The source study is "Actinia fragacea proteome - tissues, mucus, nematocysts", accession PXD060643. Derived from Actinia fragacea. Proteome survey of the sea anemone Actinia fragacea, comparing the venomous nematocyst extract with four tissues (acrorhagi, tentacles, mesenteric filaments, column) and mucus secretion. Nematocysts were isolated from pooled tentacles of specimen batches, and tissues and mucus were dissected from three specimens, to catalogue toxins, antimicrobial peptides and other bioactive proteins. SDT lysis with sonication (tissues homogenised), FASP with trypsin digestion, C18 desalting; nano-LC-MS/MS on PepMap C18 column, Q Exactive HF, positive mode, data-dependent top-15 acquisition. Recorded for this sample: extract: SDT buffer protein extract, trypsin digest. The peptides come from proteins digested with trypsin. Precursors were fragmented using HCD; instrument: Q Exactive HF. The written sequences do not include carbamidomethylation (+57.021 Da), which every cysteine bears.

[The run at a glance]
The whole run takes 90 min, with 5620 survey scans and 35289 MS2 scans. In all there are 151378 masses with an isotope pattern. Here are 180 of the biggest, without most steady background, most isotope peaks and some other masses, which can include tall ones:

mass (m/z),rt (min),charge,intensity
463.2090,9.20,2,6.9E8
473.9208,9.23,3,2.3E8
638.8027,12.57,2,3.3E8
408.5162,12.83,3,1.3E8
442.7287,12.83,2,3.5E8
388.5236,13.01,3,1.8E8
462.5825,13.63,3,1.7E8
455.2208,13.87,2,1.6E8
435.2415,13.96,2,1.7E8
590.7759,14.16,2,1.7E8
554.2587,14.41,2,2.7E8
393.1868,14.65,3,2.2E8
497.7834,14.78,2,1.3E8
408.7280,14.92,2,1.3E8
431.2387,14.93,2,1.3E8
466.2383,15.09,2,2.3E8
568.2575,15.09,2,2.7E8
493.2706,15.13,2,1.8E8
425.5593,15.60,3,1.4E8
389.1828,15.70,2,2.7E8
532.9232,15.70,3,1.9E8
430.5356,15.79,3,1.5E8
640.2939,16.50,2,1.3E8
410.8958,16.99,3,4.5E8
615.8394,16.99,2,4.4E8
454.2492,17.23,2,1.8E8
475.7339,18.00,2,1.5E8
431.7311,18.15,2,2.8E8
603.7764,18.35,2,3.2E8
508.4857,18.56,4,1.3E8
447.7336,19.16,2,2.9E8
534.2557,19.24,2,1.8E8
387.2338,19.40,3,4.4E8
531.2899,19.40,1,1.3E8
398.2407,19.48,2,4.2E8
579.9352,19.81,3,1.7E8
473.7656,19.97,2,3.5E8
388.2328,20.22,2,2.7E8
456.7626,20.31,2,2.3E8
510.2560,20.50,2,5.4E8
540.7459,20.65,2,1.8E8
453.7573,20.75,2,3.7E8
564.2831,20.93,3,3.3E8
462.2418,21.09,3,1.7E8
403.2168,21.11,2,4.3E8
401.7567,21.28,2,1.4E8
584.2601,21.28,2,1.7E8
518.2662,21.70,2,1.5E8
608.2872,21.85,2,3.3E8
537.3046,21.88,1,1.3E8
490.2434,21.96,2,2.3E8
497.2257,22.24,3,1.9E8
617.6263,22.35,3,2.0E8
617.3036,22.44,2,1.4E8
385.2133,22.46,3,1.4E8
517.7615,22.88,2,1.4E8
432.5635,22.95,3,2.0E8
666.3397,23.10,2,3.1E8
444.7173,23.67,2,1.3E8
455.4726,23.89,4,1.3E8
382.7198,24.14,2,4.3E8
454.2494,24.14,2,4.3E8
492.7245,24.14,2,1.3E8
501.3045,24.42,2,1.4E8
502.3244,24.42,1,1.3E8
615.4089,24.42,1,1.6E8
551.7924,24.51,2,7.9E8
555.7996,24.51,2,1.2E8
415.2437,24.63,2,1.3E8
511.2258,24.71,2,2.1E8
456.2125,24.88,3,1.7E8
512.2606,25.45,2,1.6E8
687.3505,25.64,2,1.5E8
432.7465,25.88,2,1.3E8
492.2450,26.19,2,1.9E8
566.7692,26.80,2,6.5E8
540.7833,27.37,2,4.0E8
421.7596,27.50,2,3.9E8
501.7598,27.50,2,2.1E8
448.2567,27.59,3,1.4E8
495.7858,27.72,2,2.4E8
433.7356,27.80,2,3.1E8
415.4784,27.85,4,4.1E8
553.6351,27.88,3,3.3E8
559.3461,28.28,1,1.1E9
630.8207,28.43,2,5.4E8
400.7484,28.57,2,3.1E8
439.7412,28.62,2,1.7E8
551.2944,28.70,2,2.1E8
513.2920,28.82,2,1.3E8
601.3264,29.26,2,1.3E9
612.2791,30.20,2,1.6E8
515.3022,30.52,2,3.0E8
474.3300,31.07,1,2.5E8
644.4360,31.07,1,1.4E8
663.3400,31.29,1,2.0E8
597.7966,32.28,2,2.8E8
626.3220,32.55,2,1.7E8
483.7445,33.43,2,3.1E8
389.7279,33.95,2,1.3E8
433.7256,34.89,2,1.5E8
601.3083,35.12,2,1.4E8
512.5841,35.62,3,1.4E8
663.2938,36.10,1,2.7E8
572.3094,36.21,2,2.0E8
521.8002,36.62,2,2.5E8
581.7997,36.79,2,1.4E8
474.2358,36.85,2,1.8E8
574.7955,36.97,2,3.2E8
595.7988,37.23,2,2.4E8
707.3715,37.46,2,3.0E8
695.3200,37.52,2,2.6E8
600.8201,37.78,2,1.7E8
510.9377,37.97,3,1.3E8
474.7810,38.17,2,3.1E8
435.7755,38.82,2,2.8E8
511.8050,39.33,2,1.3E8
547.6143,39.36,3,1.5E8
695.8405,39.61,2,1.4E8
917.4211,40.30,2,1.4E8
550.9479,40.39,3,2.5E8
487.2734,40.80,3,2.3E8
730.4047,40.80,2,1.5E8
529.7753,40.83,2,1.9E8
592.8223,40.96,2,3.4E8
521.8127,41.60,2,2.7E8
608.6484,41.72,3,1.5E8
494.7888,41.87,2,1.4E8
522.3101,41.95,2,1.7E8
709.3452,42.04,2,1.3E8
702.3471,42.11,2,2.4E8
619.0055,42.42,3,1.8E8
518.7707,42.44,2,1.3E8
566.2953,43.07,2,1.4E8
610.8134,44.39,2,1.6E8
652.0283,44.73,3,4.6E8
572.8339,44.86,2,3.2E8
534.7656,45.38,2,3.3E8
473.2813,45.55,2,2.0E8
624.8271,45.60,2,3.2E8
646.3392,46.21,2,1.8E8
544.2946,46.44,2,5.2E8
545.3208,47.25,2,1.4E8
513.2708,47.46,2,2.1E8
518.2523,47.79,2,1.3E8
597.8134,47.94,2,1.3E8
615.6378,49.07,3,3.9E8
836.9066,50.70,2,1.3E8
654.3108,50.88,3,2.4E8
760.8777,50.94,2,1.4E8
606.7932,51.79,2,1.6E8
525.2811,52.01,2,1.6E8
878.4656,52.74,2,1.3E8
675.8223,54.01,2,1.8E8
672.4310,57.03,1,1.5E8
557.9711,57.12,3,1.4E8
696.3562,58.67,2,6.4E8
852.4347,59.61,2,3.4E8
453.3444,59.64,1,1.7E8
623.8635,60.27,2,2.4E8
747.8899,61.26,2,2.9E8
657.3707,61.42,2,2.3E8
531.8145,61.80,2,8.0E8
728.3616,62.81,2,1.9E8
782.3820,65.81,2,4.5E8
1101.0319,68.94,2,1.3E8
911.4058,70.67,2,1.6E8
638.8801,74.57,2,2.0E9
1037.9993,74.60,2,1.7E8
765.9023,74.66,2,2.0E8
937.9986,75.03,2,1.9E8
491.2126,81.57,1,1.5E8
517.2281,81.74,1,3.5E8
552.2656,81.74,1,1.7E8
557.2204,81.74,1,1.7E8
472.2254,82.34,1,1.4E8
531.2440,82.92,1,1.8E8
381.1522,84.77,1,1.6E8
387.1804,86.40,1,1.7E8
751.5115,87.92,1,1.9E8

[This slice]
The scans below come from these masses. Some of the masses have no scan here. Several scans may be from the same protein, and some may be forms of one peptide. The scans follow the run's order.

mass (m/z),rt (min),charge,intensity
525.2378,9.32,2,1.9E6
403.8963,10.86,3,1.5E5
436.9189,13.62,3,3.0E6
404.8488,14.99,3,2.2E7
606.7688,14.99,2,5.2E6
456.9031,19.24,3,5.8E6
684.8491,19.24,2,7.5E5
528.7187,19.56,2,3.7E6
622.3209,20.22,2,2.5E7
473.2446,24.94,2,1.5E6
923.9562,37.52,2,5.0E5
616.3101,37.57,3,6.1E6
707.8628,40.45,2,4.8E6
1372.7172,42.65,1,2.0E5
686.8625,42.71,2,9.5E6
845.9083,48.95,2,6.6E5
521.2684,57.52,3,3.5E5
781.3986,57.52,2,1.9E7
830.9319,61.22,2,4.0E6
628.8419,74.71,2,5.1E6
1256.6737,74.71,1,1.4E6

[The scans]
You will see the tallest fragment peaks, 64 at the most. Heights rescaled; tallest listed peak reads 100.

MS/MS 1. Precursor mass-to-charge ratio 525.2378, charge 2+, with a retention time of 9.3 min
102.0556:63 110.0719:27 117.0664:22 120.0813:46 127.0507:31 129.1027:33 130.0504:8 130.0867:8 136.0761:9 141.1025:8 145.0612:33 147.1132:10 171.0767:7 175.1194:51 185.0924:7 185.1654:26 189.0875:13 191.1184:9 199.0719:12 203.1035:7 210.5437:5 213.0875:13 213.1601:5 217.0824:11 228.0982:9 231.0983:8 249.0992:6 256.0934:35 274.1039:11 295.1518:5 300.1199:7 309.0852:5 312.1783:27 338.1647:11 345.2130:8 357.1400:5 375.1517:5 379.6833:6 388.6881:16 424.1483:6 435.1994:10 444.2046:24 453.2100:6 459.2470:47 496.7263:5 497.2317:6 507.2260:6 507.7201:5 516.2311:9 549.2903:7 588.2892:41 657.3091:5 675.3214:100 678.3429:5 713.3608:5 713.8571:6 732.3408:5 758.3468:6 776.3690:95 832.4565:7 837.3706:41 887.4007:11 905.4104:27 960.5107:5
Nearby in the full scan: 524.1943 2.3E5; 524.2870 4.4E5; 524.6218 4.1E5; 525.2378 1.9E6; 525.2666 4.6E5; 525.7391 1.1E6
Best candidate: GSETSEFHR
How sure: near certain
Marked peaks: 675.3214 y5+ | 776.3690 y6+ | 102.0556 immonium E | 175.1194 y1+ | 459.2470 y3+ | 120.0813 immonium F | 588.2892 y4+ | 256.0934 b3-H2O+ | 145.0612 b2+ | 127.0507 b2-H2O+ | 905.4104 y7+ | 110.0719 immonium H | 312.1783 y2+ | 444.2046 y7-H2O++ | 117.0664 a2+ | 388.6881 y6++ | 189.0875 internal TS | 213.0875 internal ET-H2O | 199.0719 internal SE-H2O | 887.4007 y7-H2O+ | 217.0824 internal SE | 274.1039 b3+ | 338.1647 y5++ | 516.2311 parent-H2O++ | 231.0983 internal ET | 171.0767 internal TS-H2O | 203.1035 internal ET-CO | 497.2317 y8++ M+1 | 379.6833 y6-H2O++ | 453.2100 y7++ | 496.7263 y8++ | 375.1517 b4+ | 295.1518 y2-NH3+ | 657.3091 y5-H2O+ | 357.1400 b4-H2O+

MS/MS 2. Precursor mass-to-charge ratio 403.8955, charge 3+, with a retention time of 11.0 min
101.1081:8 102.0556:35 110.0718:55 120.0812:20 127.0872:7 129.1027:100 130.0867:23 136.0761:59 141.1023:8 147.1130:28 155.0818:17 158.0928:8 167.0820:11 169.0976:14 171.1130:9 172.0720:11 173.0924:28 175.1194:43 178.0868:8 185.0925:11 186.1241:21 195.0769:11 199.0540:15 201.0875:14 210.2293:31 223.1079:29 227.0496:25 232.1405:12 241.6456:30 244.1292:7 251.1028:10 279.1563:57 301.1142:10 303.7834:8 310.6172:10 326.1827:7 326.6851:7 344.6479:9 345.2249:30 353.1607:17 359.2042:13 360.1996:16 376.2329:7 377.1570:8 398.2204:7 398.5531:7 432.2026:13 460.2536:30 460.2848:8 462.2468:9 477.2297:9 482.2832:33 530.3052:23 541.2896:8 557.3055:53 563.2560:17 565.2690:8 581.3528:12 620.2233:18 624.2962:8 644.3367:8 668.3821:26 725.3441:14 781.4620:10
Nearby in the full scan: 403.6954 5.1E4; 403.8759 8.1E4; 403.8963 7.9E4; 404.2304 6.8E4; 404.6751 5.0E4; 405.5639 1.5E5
Best candidate: KGNELSVHAVR
How sure: near certain
Marked peaks: 110.0718 immonium H | 175.1194 y1+ | 102.0556 immonium E | 482.2832 y4+ | 345.2249 y3+ | 241.6456 y4++ | 668.3821 y6+ | 186.1241 b2+ | 169.0976 b2-NH3+ | 581.3528 y5+ | 301.1142 internal GNE | 781.4620 y7+ | 158.0928 y1-NH3+ | 101.1081 a1+ | 541.2896 y10++ | 398.5531 parent-NH3+++ M+1 | 326.1827 y6-NH3++ | 398.2204 parent-NH3+++

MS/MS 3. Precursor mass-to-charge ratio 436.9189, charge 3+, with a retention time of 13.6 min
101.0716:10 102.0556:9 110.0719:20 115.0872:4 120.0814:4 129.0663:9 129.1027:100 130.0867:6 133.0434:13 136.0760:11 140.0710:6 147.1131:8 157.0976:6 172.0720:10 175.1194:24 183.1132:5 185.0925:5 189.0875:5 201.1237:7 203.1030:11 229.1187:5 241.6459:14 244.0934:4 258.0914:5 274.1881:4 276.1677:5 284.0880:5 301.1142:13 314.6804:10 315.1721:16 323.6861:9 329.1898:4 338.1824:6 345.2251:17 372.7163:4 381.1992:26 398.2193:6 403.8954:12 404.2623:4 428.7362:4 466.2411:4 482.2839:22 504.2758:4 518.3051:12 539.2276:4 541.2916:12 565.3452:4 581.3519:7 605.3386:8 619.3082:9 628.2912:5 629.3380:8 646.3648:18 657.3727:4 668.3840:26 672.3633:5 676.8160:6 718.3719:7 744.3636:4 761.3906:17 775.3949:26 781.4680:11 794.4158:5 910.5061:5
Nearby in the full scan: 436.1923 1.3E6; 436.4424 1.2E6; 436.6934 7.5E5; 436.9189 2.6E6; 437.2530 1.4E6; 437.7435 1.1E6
Compared with scan 2, this peptide measures about 99.07 Da heavier. Shared peaks include that scan's y1+, y3+, y4+, y4++, y5+, y6+, y7+ and y10++.
Best candidate: VKGNELSVHAVR
How sure: near certain
Marked peaks: 668.3840 y6+ | 175.1194 y1+ | 482.2839 y4+ | 110.0719 immonium H | 345.2251 y3+ | 241.6459 y4++ | 301.1142 internal GNE | 403.8954 y11+++ | 541.2916 y10++ | 781.4680 y7+ | 102.0556 immonium E | 605.3386 y11++ | 581.3519 y5+ | 910.5061 y8+ | 274.1881 y2+

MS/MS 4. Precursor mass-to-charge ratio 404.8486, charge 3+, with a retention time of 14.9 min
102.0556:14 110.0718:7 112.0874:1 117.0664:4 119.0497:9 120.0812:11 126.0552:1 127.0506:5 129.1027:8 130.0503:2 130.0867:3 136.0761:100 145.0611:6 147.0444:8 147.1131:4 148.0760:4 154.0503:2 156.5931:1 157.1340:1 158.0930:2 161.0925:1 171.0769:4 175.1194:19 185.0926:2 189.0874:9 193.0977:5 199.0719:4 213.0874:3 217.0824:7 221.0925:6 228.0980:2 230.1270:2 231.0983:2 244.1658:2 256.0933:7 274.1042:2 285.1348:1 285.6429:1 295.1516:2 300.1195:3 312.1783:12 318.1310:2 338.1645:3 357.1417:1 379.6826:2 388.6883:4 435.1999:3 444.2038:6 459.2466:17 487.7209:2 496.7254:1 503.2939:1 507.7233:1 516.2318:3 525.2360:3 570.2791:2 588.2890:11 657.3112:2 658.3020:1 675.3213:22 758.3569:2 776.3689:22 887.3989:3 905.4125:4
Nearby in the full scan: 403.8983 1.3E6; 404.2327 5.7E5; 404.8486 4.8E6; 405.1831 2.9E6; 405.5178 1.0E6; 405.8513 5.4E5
Relative to scan 1, this peptide measures about 163.06 Da heavier. The peaks in common include scan 1's y3+, y4+, y5+, y5++, y6+, y6++, y7+ and y8++.
Best candidate: YGSETSEFHR
How sure: near certain
Marked peaks: 136.0761 immonium Y | 675.3213 y5+ | 776.3689 y6+ | 175.1194 y1+ | 459.2466 y3+ | 102.0556 immonium E | 312.1783 y2+ | 120.0812 immonium F | 588.2890 y4+ | 189.0874 internal TS | 217.0824 internal SE | 110.0718 immonium H | 256.0933 internal GSE-H2O | 145.0611 internal GS | 444.2038 y7-H2O++ | 221.0925 b2+ | 127.0506 internal GS-H2O | 193.0977 a2+ | 388.6883 y6++ | 905.4125 y7+ | 117.0664 internal GS-CO | 171.0769 internal TS-H2O | 199.0719 internal SE-H2O | 338.1645 y5++ | 300.1195 internal SET-H2O | 525.2360 y9++ | 887.3989 y7-H2O+ | 213.0874 internal ET-H2O | 516.2318 y9-H2O++ | 758.3569 y6-H2O+ | 657.3112 y5-H2O+ | 230.1270 y3++ | 379.6826 y6-H2O++ | 318.1310 internal SET | 231.0983 internal ET | 274.1042 internal GSE | 295.1516 y2-NH3+ | 570.2791 y4-H2O+ | 158.0930 y1-NH3+ | 487.7209 y8-H2O++ | 285.6429 y4-H2O++ | 112.0874 immonium R-NH3 | 285.1348 internal FH | 161.0925 internal TS-CO | 496.7254 y8++ | 156.5931 y2++

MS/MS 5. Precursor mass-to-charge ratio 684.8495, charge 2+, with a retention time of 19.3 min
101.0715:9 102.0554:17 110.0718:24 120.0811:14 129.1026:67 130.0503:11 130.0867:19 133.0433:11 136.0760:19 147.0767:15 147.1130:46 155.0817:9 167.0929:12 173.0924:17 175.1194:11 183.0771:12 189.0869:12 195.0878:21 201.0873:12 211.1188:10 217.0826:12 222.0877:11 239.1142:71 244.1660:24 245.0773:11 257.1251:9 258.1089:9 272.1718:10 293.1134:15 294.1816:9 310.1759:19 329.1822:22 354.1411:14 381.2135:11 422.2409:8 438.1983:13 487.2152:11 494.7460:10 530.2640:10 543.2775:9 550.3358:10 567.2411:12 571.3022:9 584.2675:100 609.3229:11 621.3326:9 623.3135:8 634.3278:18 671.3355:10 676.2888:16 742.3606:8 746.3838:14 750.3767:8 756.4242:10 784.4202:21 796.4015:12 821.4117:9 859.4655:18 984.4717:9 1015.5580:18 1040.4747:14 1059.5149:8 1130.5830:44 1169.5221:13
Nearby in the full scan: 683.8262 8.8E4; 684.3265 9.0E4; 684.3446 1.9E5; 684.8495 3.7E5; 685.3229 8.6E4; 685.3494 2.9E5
Best candidate: THDGVLHVEAYK
How sure: near certain
Marked peaks: 239.1142 b2+ | 129.1026 y1-H2O+ | 147.1130 y1+ | 1130.5830 y10+ | 110.0718 immonium H | 310.1759 y2+ | 136.0760 immonium Y | 130.0867 y1-NH3+ | 1015.5580 y9+ | 859.4655 y7+ | 634.3278 y11++ | 102.0554 immonium E | 354.1411 b3+ | 746.3838 y6+ | 381.2135 y3+ | 609.3229 y5+ | 530.2640 b10++ | 494.7460 b9++ | 211.1188 a2+ | 1059.5149 b10+ | 623.3135 b6+ | 742.3606 b7-H2O+

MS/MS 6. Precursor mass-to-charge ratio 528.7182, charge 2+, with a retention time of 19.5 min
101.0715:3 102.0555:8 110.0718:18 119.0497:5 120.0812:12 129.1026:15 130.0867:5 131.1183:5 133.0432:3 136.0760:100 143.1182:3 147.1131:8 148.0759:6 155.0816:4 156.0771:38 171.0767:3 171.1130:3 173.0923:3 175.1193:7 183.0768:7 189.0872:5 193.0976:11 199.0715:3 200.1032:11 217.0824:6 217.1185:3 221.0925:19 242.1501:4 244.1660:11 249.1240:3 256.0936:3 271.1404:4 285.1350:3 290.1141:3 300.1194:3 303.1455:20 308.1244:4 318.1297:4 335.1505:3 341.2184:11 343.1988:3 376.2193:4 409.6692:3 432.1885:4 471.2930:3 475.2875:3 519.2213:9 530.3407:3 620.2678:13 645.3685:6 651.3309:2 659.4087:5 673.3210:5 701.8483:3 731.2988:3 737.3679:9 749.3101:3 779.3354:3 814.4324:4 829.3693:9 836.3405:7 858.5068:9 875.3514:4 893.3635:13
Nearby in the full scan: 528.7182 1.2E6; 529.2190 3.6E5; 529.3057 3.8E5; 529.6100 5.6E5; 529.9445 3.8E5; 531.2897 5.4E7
Compared with scan 4, this peptide measures about 156.10 Da lighter. The peaks in common include that scan's b2+. Shifted by that mass: scan 4's y2+ to 156.0771 (y1+ here), y3+ to 303.1455 (y2+ here), y4+ to 432.1885 (y3+ here), y5+ to 519.2213 (y4+ here), y6+ to 620.2678 (y5+ here).
Best candidate: YGSETSEFH
How sure: near certain
Marked peaks: 136.0760 immonium Y | 156.0771 y1+ | 303.1455 y2+ | 221.0925 b2+ | 110.0718 immonium H | 893.3635 y8+ | 620.2678 y5+ | 120.0812 immonium F | 193.0976 a2+ | 519.2213 y4+ | 102.0555 immonium E | 836.3405 y7+ | 217.0824 internal SE | 189.0872 internal TS | 875.3514 y8-H2O+ | 432.1885 y3+ | 308.1244 b3+ | 318.1297 internal SET | 731.2988 y6-H2O+ | 285.1350 y2-H2O+ | 171.0767 internal TS-H2O | 749.3101 y6+ | 290.1141 b3-H2O+ | 199.0715 internal SE-H2O | 300.1194 internal SET-H2O | 409.6692 y7-H2O++

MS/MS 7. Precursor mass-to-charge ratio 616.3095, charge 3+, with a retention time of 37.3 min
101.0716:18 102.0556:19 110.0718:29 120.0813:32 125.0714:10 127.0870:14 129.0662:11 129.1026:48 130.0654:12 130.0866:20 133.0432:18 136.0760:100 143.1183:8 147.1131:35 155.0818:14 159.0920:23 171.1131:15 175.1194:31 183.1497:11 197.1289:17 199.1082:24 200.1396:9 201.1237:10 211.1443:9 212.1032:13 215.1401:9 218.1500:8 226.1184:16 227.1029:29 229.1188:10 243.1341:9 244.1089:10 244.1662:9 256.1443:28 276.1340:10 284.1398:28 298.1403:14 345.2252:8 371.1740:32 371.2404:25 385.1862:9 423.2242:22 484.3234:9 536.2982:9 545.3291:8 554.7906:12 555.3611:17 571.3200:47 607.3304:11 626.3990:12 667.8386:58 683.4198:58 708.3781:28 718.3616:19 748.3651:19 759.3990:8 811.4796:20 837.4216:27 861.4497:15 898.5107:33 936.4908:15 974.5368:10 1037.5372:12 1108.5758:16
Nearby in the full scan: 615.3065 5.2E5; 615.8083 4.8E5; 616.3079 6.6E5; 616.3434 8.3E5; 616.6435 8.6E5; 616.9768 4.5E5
Best candidate: AGPWTPEATVEHPEAVR
How sure: near certain
Marked peaks: 667.8386 y12++ | 571.3200 y5+ | 175.1194 y1+ | 110.0718 immonium H | 708.3781 y6+ | 837.4216 y7+ | 159.0920 immonium W | 102.0556 immonium E | 718.3616 y13++ | 101.0716 a2+ | 226.1184 b3+ | 1108.5758 y10+ | 936.4908 y8+ | 298.1403 internal PEA | 1037.5372 y9+ | 554.7906 y10++ | 129.0662 b2+ | 385.1862 internal PWT | 345.2252 y3+

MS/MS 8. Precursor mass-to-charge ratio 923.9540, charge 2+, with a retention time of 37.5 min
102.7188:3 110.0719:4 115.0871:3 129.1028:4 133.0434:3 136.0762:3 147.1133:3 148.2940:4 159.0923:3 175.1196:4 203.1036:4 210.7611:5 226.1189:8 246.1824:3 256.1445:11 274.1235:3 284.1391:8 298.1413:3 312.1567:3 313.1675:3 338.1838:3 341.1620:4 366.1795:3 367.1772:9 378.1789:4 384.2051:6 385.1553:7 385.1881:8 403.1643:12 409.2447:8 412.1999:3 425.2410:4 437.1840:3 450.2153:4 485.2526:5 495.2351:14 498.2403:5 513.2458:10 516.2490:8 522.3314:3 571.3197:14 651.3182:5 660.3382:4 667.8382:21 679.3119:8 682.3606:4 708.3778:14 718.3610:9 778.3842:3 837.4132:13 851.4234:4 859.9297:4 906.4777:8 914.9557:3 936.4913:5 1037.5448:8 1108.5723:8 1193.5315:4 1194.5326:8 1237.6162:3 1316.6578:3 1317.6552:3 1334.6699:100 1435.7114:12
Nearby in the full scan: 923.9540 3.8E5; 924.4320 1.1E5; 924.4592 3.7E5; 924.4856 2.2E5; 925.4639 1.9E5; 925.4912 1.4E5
The same neutral mass as scan 7, at another charge and at about the same time. The peaks in common include that scan's y5+, y6+, y7+, y8+, y9+, y10+, y12++ and y13++.
Best candidate: AGPWTPEATVEHPEAVR
How sure: very likely
Marked peaks: 1334.6699 y12+ | 667.8382 y12++ | 571.3197 y5+ | 495.2351 b5-H2O+ | 708.3778 y6+ | 837.4132 y7+ | 1435.7114 y13+ | 256.1445 internal PW-CO | 513.2458 b5+ | 367.1772 internal PWT-H2O | 718.3610 y13++ | 1037.5448 y9+ | 385.1881 internal PWT | 284.1391 internal PW | 226.1189 b3+ | 1108.5723 y10+ | 384.2051 a4+ | 936.4913 y8+ | 485.2526 a5+ | 175.1196 y1+ | 859.9297 y15++ | 851.4234 y15-NH3++ | 110.0719 immonium H | 341.1620 internal GPW | 914.9557 parent-H2O++ | 159.0923 immonium W | 412.1999 b4+ | 1317.6552 y12-NH3+ | 1237.6162 y11+ | 298.1413 internal PEA | 366.1795 internal VEH | 1316.6578 y12-H2O+

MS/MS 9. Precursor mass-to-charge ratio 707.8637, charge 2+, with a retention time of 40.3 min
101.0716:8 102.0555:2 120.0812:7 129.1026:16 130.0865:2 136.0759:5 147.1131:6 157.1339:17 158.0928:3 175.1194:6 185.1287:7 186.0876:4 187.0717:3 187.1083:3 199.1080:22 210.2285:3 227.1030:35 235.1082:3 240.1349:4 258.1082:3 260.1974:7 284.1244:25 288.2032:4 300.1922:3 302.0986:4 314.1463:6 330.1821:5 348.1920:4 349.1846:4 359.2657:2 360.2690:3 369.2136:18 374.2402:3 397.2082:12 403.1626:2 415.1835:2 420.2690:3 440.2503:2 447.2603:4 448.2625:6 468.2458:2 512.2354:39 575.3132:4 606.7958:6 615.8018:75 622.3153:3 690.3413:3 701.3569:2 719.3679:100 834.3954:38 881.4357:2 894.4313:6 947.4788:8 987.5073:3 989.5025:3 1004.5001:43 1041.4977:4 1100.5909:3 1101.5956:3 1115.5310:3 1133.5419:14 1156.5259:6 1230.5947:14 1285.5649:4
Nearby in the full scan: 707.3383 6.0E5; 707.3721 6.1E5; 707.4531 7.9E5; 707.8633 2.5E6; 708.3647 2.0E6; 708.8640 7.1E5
Best candidate: ALPEGIDPSSVSSR
How sure: near certain
Marked peaks: 719.3679 y7+ | 615.8018 y12++ | 1004.5001 y10+ | 512.2354 internal PEGID | 834.3954 y8+ | 227.1030 internal PE | 284.1244 internal PEG | 199.1080 internal PE-CO | 157.1339 a2+ | 1230.5947 y12+ | 1133.5419 y11+ | 397.2082 internal LPEG | 947.4788 y9+ | 185.1287 b2+ | 606.7958 y12-H2O++ | 175.1194 y1+ | 349.1846 y3+ | 1115.5310 y11-H2O+ | 187.1083 internal SV | 158.0928 y1-NH3+ | 187.0717 internal EG | 622.3153 y6+ | 102.0555 immonium E | 701.3569 y7-H2O+ | 415.1835 internal EGID | 468.2458 b5+ | 440.2503 a5+

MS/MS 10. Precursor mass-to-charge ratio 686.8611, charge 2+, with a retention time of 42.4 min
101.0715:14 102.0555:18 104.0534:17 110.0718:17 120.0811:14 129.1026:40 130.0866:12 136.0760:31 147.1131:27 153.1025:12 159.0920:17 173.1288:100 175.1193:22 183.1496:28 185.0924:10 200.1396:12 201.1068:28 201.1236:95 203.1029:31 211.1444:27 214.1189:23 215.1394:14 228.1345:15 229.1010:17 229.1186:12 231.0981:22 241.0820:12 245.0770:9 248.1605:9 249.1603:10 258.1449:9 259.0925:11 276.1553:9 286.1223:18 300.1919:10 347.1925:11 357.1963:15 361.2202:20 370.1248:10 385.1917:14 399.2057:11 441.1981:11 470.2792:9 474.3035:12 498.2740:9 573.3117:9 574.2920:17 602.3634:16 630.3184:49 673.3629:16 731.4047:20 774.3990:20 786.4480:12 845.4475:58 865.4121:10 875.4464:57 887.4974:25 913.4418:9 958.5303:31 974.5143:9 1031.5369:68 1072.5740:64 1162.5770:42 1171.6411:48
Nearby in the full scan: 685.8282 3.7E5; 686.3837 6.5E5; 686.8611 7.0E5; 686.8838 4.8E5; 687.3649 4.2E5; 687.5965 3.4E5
Best candidate: LPMGVTAENLAEK
How sure: near certain
Marked peaks: 1031.5369 y10+ | 875.4464 y8+ | 630.3184 y12++ | 1162.5770 y11+ | 129.1026 y1-H2O+ | 183.1496 a2+ | 211.1444 b2+ | 147.1131 y1+ | 774.3990 y7+ | 286.1223 internal PMG | 102.0555 immonium E | 104.0534 immonium M | 385.1917 internal PMGV | 130.0866 y1-NH3+ | 347.1925 y3+ | 399.2057 b4+ | 258.1449 y2-H2O+ | 470.2792 a5+ | 498.2740 b5+ | 276.1553 y2+ | 974.5143 y9+ | 913.4418 b9+

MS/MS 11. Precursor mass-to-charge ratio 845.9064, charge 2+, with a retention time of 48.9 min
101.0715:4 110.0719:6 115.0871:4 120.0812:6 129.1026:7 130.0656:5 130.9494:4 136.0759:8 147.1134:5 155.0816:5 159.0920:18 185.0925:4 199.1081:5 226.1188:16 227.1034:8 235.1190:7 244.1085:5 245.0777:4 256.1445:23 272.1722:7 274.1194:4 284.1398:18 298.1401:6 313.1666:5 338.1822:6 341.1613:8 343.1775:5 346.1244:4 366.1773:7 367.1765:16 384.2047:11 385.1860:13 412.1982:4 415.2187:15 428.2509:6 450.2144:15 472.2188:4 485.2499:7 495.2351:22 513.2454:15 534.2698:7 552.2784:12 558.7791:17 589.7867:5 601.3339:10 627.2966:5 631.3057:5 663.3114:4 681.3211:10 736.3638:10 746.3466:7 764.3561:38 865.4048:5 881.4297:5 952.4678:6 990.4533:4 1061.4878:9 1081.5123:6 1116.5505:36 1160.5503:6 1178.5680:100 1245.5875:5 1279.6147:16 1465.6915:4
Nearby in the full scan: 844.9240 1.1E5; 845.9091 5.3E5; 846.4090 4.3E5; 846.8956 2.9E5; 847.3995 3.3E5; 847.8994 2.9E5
Relative to scan 8, the neutral mass is about 156.10 Da lighter. Recurring here: scan 8's b3+, b4+ and b5+. Moved by the same mass: that scan's y5+ to 415.2187 (y4+ here), y6+ to 552.2784 (y5+ here), y7+ to 681.3211 (y6+ here), y9+ to 881.4297 (y8+ here), y10+ to 952.4678 (y9+ here).
Best candidate: AGPWTPEATVEHPEAV
How sure: near certain
Marked peaks: 1178.5680 y11+ | 256.1445 internal PW-CO | 495.2351 b5-H2O+ | 284.1398 internal PW | 159.0920 immonium W | 367.1765 internal PWT-H2O | 1279.6147 y12+ | 226.1188 b3+ | 513.2454 b5+ | 415.2187 y4+ | 385.1860 internal PWT | 552.2784 y5+ | 384.2047 a4+ | 681.3211 y6+ | 341.1613 internal GPW | 227.1034 internal PE | 485.2499 a5+ | 366.1773 internal VEH | 235.1190 internal HP | 534.2698 y5-H2O+ | 952.4678 y9+ | 298.1401 internal PEA | 1081.5123 y10+ | 110.0719 immonium H | 1160.5503 y11-H2O+ | 881.4297 y8+ | 627.2966 internal PEATVE | 199.1081 internal TP | 155.0816 internal GP | 589.7867 y11++ | 631.3057 y12-H2O++ | 412.1982 b4+ | 1465.6915 y13+ | 101.0715 a2+ | 663.3114 y6-H2O+

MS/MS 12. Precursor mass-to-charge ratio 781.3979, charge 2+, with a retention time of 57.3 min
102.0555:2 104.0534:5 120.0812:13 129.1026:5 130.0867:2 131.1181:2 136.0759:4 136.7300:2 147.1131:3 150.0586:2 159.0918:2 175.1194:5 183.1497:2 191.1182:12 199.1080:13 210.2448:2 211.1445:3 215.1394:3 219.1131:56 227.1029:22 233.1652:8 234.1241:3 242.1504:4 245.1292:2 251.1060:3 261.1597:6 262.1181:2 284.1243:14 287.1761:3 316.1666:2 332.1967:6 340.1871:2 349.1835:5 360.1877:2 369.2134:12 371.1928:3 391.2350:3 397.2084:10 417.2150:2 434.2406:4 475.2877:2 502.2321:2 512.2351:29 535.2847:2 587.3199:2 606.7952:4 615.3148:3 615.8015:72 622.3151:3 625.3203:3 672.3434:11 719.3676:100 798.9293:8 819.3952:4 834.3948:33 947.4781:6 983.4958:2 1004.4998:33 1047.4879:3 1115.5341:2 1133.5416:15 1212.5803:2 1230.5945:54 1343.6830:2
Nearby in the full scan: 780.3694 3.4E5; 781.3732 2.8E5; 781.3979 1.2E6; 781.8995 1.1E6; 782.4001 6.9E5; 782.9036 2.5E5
Against scan 9, this peptide measures about 147.07 Da heavier. The peaks in common include scan 9's y6+, y7+, y8+, y9+, y10+, y11+, y12+ and y12++. Shifted by that mass: that scan's b2+ to 332.1967 (b3+ here), b5+ to 615.3148 (b6+ here).
Best candidate: FALPEGIDPSSVSSR
How sure: near certain
Marked peaks: 719.3676 y7+ | 615.8015 y12++ | 219.1131 b2+ | 1230.5945 y12+ | 834.3948 y8+ | 1004.4998 y10+ | 512.2351 internal PEGID | 227.1029 internal PE | 1133.5416 y11+ | 284.1243 internal PEG | 120.0812 immonium F | 199.1080 internal PE-CO | 191.1182 a2+ | 672.3434 y13++ | 397.2084 internal LPEG | 947.4781 y9+ | 332.1967 b3+ | 349.1835 y3+ | 175.1194 y1+ | 606.7952 y12-H2O++ | 371.1928 internal PSSV | 211.1445 internal LP | 615.3148 b6+ | 622.3151 y6+ | 1343.6830 y13+ | 1115.5341 y11-H2O+ | 183.1497 internal LP-CO | 360.1877 y7++ | 102.0555 immonium E | 535.2847 y5+ | 1212.5803 y12-H2O+ | 340.1871 internal LPE | 587.3199 a6+

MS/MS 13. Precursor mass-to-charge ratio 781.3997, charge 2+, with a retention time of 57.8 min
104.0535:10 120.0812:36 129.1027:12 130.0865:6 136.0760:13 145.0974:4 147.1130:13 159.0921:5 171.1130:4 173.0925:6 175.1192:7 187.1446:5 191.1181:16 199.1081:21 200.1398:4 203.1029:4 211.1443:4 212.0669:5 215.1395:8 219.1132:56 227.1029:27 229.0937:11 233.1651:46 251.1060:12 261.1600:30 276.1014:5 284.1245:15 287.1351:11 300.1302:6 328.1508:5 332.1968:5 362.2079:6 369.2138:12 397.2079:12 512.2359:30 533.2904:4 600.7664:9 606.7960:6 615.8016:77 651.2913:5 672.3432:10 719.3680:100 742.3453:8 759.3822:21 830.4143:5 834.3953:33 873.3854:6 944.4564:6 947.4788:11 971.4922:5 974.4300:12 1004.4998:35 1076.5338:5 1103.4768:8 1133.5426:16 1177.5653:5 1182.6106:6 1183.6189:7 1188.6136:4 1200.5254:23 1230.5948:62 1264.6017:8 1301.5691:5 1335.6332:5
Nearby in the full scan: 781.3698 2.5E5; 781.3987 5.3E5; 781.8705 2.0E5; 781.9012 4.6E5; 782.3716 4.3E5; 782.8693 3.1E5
Same precursor as scan 12. Shared peaks include scan 12's y7+, y8+, y9+, y10+, y11+, y12+, y12++ and y13++.
Best candidate: FALPEGIDPSSVSSR
How sure: near certain
Marked peaks: 719.3680 y7+ | 615.8016 y12++ | 1230.5948 y12+ | 219.1132 b2+ | 120.0812 immonium F | 1004.4998 y10+ | 834.3953 y8+ | 512.2359 internal PEGID | 227.1029 internal PE | 199.1081 internal PE-CO | 191.1181 a2+ | 1133.5426 y11+ | 284.1245 internal PEG | 397.2079 internal LPEG | 947.4788 y9+ | 672.3432 y13++ | 175.1192 y1+ | 606.7960 y12-H2O++ | 332.1968 b3+ | 171.1130 internal GI | 211.1443 internal LP

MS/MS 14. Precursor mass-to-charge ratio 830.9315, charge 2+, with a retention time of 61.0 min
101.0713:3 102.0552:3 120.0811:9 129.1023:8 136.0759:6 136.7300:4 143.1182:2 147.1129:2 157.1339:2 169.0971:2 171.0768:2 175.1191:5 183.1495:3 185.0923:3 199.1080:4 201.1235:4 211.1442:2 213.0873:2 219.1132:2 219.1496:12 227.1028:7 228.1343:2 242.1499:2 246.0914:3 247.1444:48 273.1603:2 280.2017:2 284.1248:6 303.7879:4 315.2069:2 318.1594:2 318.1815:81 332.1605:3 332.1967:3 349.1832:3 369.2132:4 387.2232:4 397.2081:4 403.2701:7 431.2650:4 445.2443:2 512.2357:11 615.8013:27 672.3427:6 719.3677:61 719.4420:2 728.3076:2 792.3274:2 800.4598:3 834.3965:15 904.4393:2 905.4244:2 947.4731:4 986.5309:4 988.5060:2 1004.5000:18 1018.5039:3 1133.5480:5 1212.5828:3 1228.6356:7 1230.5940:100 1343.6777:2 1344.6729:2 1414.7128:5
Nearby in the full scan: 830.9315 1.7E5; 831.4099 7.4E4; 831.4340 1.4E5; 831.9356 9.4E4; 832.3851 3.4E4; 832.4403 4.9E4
Compared with scan 13, the neutral mass is about 99.06 Da heavier. The peaks in common include scan 13's y7+, y8+, y9+, y10+, y11+, y12+, y12++ and y13++. Shifted by that mass: scan 13's b2+ to 318.1815 (b3+ here), b3+ to 431.2650 (b4+ here).
Best candidate: VFALPEGIDPSSVSSR
How sure: near certain
Marked peaks: 1230.5940 y12+ | 318.1815 b3+ | 719.3677 y7+ | 247.1444 b2+ | 615.8013 y12++ | 1004.5000 y10+ | 834.3965 y8+ | 219.1496 a2+ | 512.2357 internal PEGID | 120.0811 immonium F | 227.1028 internal PE | 403.2701 a4+ | 672.3427 y13++ | 284.1248 internal PEG | 1133.5480 y11+ | 1414.7128 y14+ | 175.1191 y1+ | 397.2081 internal LPEG | 431.2650 b4+ | 199.1080 internal PE-CO | 947.4731 y9+ | 1212.5828 y12-H2O+ | 349.1832 y3+ | 183.1495 internal LP-CO | 332.1967 internal FAL | 185.0923 internal PS | 102.0552 immonium E | 219.1132 internal FA | 211.1442 internal LP | 213.0873 internal DP | 1344.6729 y13+ M+1 | 1343.6777 y13+

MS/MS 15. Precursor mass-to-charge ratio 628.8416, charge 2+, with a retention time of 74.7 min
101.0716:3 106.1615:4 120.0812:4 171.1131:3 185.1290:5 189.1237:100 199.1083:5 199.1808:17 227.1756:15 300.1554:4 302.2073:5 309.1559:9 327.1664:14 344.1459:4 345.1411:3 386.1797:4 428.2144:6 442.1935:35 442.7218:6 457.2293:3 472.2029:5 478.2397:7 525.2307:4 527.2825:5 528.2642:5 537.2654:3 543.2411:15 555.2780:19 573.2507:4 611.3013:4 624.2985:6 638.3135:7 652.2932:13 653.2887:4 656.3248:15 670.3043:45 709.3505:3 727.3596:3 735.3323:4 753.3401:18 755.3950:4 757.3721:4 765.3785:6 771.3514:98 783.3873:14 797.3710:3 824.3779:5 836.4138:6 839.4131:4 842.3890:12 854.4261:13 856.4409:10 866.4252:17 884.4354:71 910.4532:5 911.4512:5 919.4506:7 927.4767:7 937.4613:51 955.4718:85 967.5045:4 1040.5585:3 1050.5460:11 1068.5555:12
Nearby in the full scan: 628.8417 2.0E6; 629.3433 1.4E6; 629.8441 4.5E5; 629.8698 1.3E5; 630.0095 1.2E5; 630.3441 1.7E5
Best candidate: TPTQDLDIALLG
How sure: near certain
Marked peaks: 189.1237 y2+ | 771.3514 b7+ | 955.4718 b9+ | 884.4354 b8+ | 937.4613 b9-H2O+ | 670.3043 internal PTQDLD | 442.1935 internal PTQD | 555.2780 internal PTQDL | 753.3401 b7-H2O+ | 866.4252 b8-H2O+ | 199.1808 internal LL-CO | 227.1756 internal LL | 656.3248 b6+ | 543.2411 b5+ | 327.1664 internal PTQ | 1068.5555 b10+ | 1050.5460 b10-H2O+ | 856.4409 a8+ | 309.1559 internal PTQ-H2O | 927.4767 a9+ | 638.3135 b6-H2O+ | 428.2144 b4+ | 185.1290 internal IA | 472.2029 internal QDLD | 199.1083 b2+ | 302.2073 y3+ | 525.2307 b5-H2O+ | 300.1554 b3+ | 344.1459 internal DLD | 171.1131 a2+ | 1040.5585 y10-H2O+ | 457.2293 internal DLDI | 101.0716 immonium Q | 345.1411 internal TQD

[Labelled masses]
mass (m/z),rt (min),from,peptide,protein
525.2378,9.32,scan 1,GSETSEFHR,Heat shock protein homolog (A0A6P8ISI5)
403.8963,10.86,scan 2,KGNELSVHAVR,Heat shock protein homolog (A0A6P8ISI5)
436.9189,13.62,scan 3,VKGNELSVHAVR,Heat shock protein homolog (A0A6P8ISI5)
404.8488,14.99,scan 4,YGSETSEFHR,Heat shock protein homolog (A0A6P8ISI5)
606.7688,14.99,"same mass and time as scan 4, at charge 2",YGSETSEFHR,Heat shock protein homolog (A0A6P8ISI5)
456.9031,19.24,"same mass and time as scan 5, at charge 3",THDGVLHVEAYK,Heat shock protein homolog (A0A6P8ISI5)
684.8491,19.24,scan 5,THDGVLHVEAYK,Heat shock protein homolog (A0A6P8ISI5)
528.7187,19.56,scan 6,YGSETSEFH,Heat shock protein homolog (A0A6P8ISI5)
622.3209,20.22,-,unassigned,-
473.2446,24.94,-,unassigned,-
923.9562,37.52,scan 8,AGPWTPEATVEHPEAVR,Betaine--homocysteine S-methyltransferase 1-like (A0A6P8HYZ3)
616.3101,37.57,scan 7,AGPWTPEATVEHPEAVR,Betaine--homocysteine S-methyltransferase 1-like (A0A6P8HYZ3)
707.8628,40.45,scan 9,ALPEGIDPSSVSSR,Heat shock protein homolog (A0A6P8ISI5)
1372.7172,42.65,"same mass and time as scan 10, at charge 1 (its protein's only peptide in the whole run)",LPMGVTAENLAEK,"3-ketoacyl-CoA thiolase, mitochondrial-like (A0A6P8J7X2) (rests on one peptide)"
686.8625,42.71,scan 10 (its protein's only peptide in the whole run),LPMGVTAENLAEK,"3-ketoacyl-CoA thiolase, mitochondrial-like (A0A6P8J7X2) (rests on one peptide)"
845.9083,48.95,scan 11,AGPWTPEATVEHPEAV,Betaine--homocysteine S-methyltransferase 1-like (A0A6P8HYZ3)
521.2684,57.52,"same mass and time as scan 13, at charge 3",FALPEGIDPSSVSSR,Heat shock protein homolog (A0A6P8ISI5)
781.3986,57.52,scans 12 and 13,FALPEGIDPSSVSSR,Heat shock protein homolog (A0A6P8ISI5)
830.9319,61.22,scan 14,VFALPEGIDPSSVSSR,Heat shock protein homolog (A0A6P8ISI5)
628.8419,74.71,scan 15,TPTQDLDIALLG,Heat shock protein homolog (A0A6P8ISI5)
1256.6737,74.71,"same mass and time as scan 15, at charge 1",TPTQDLDIALLG,Heat shock protein homolog (A0A6P8ISI5)

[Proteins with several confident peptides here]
- Scans 1, 2, 3, 4, 5, 6, 9, 12, 13, 14 and 15: 10 peptides of Heat shock protein homolog (LOC116303828, A0A6P8ISI5, Actinia tenebrosa). These scans cover residues 42-67, 69-92 and 124-135 of its 196 residues.
- Scans 7, 8 and 11: 2 peptides of Betaine--homocysteine S-methyltransferase 1-like (LOC116297506, A0A6P8HYZ3, Actinia tenebrosa). These scans cover residues 35-51 of its 275 residues.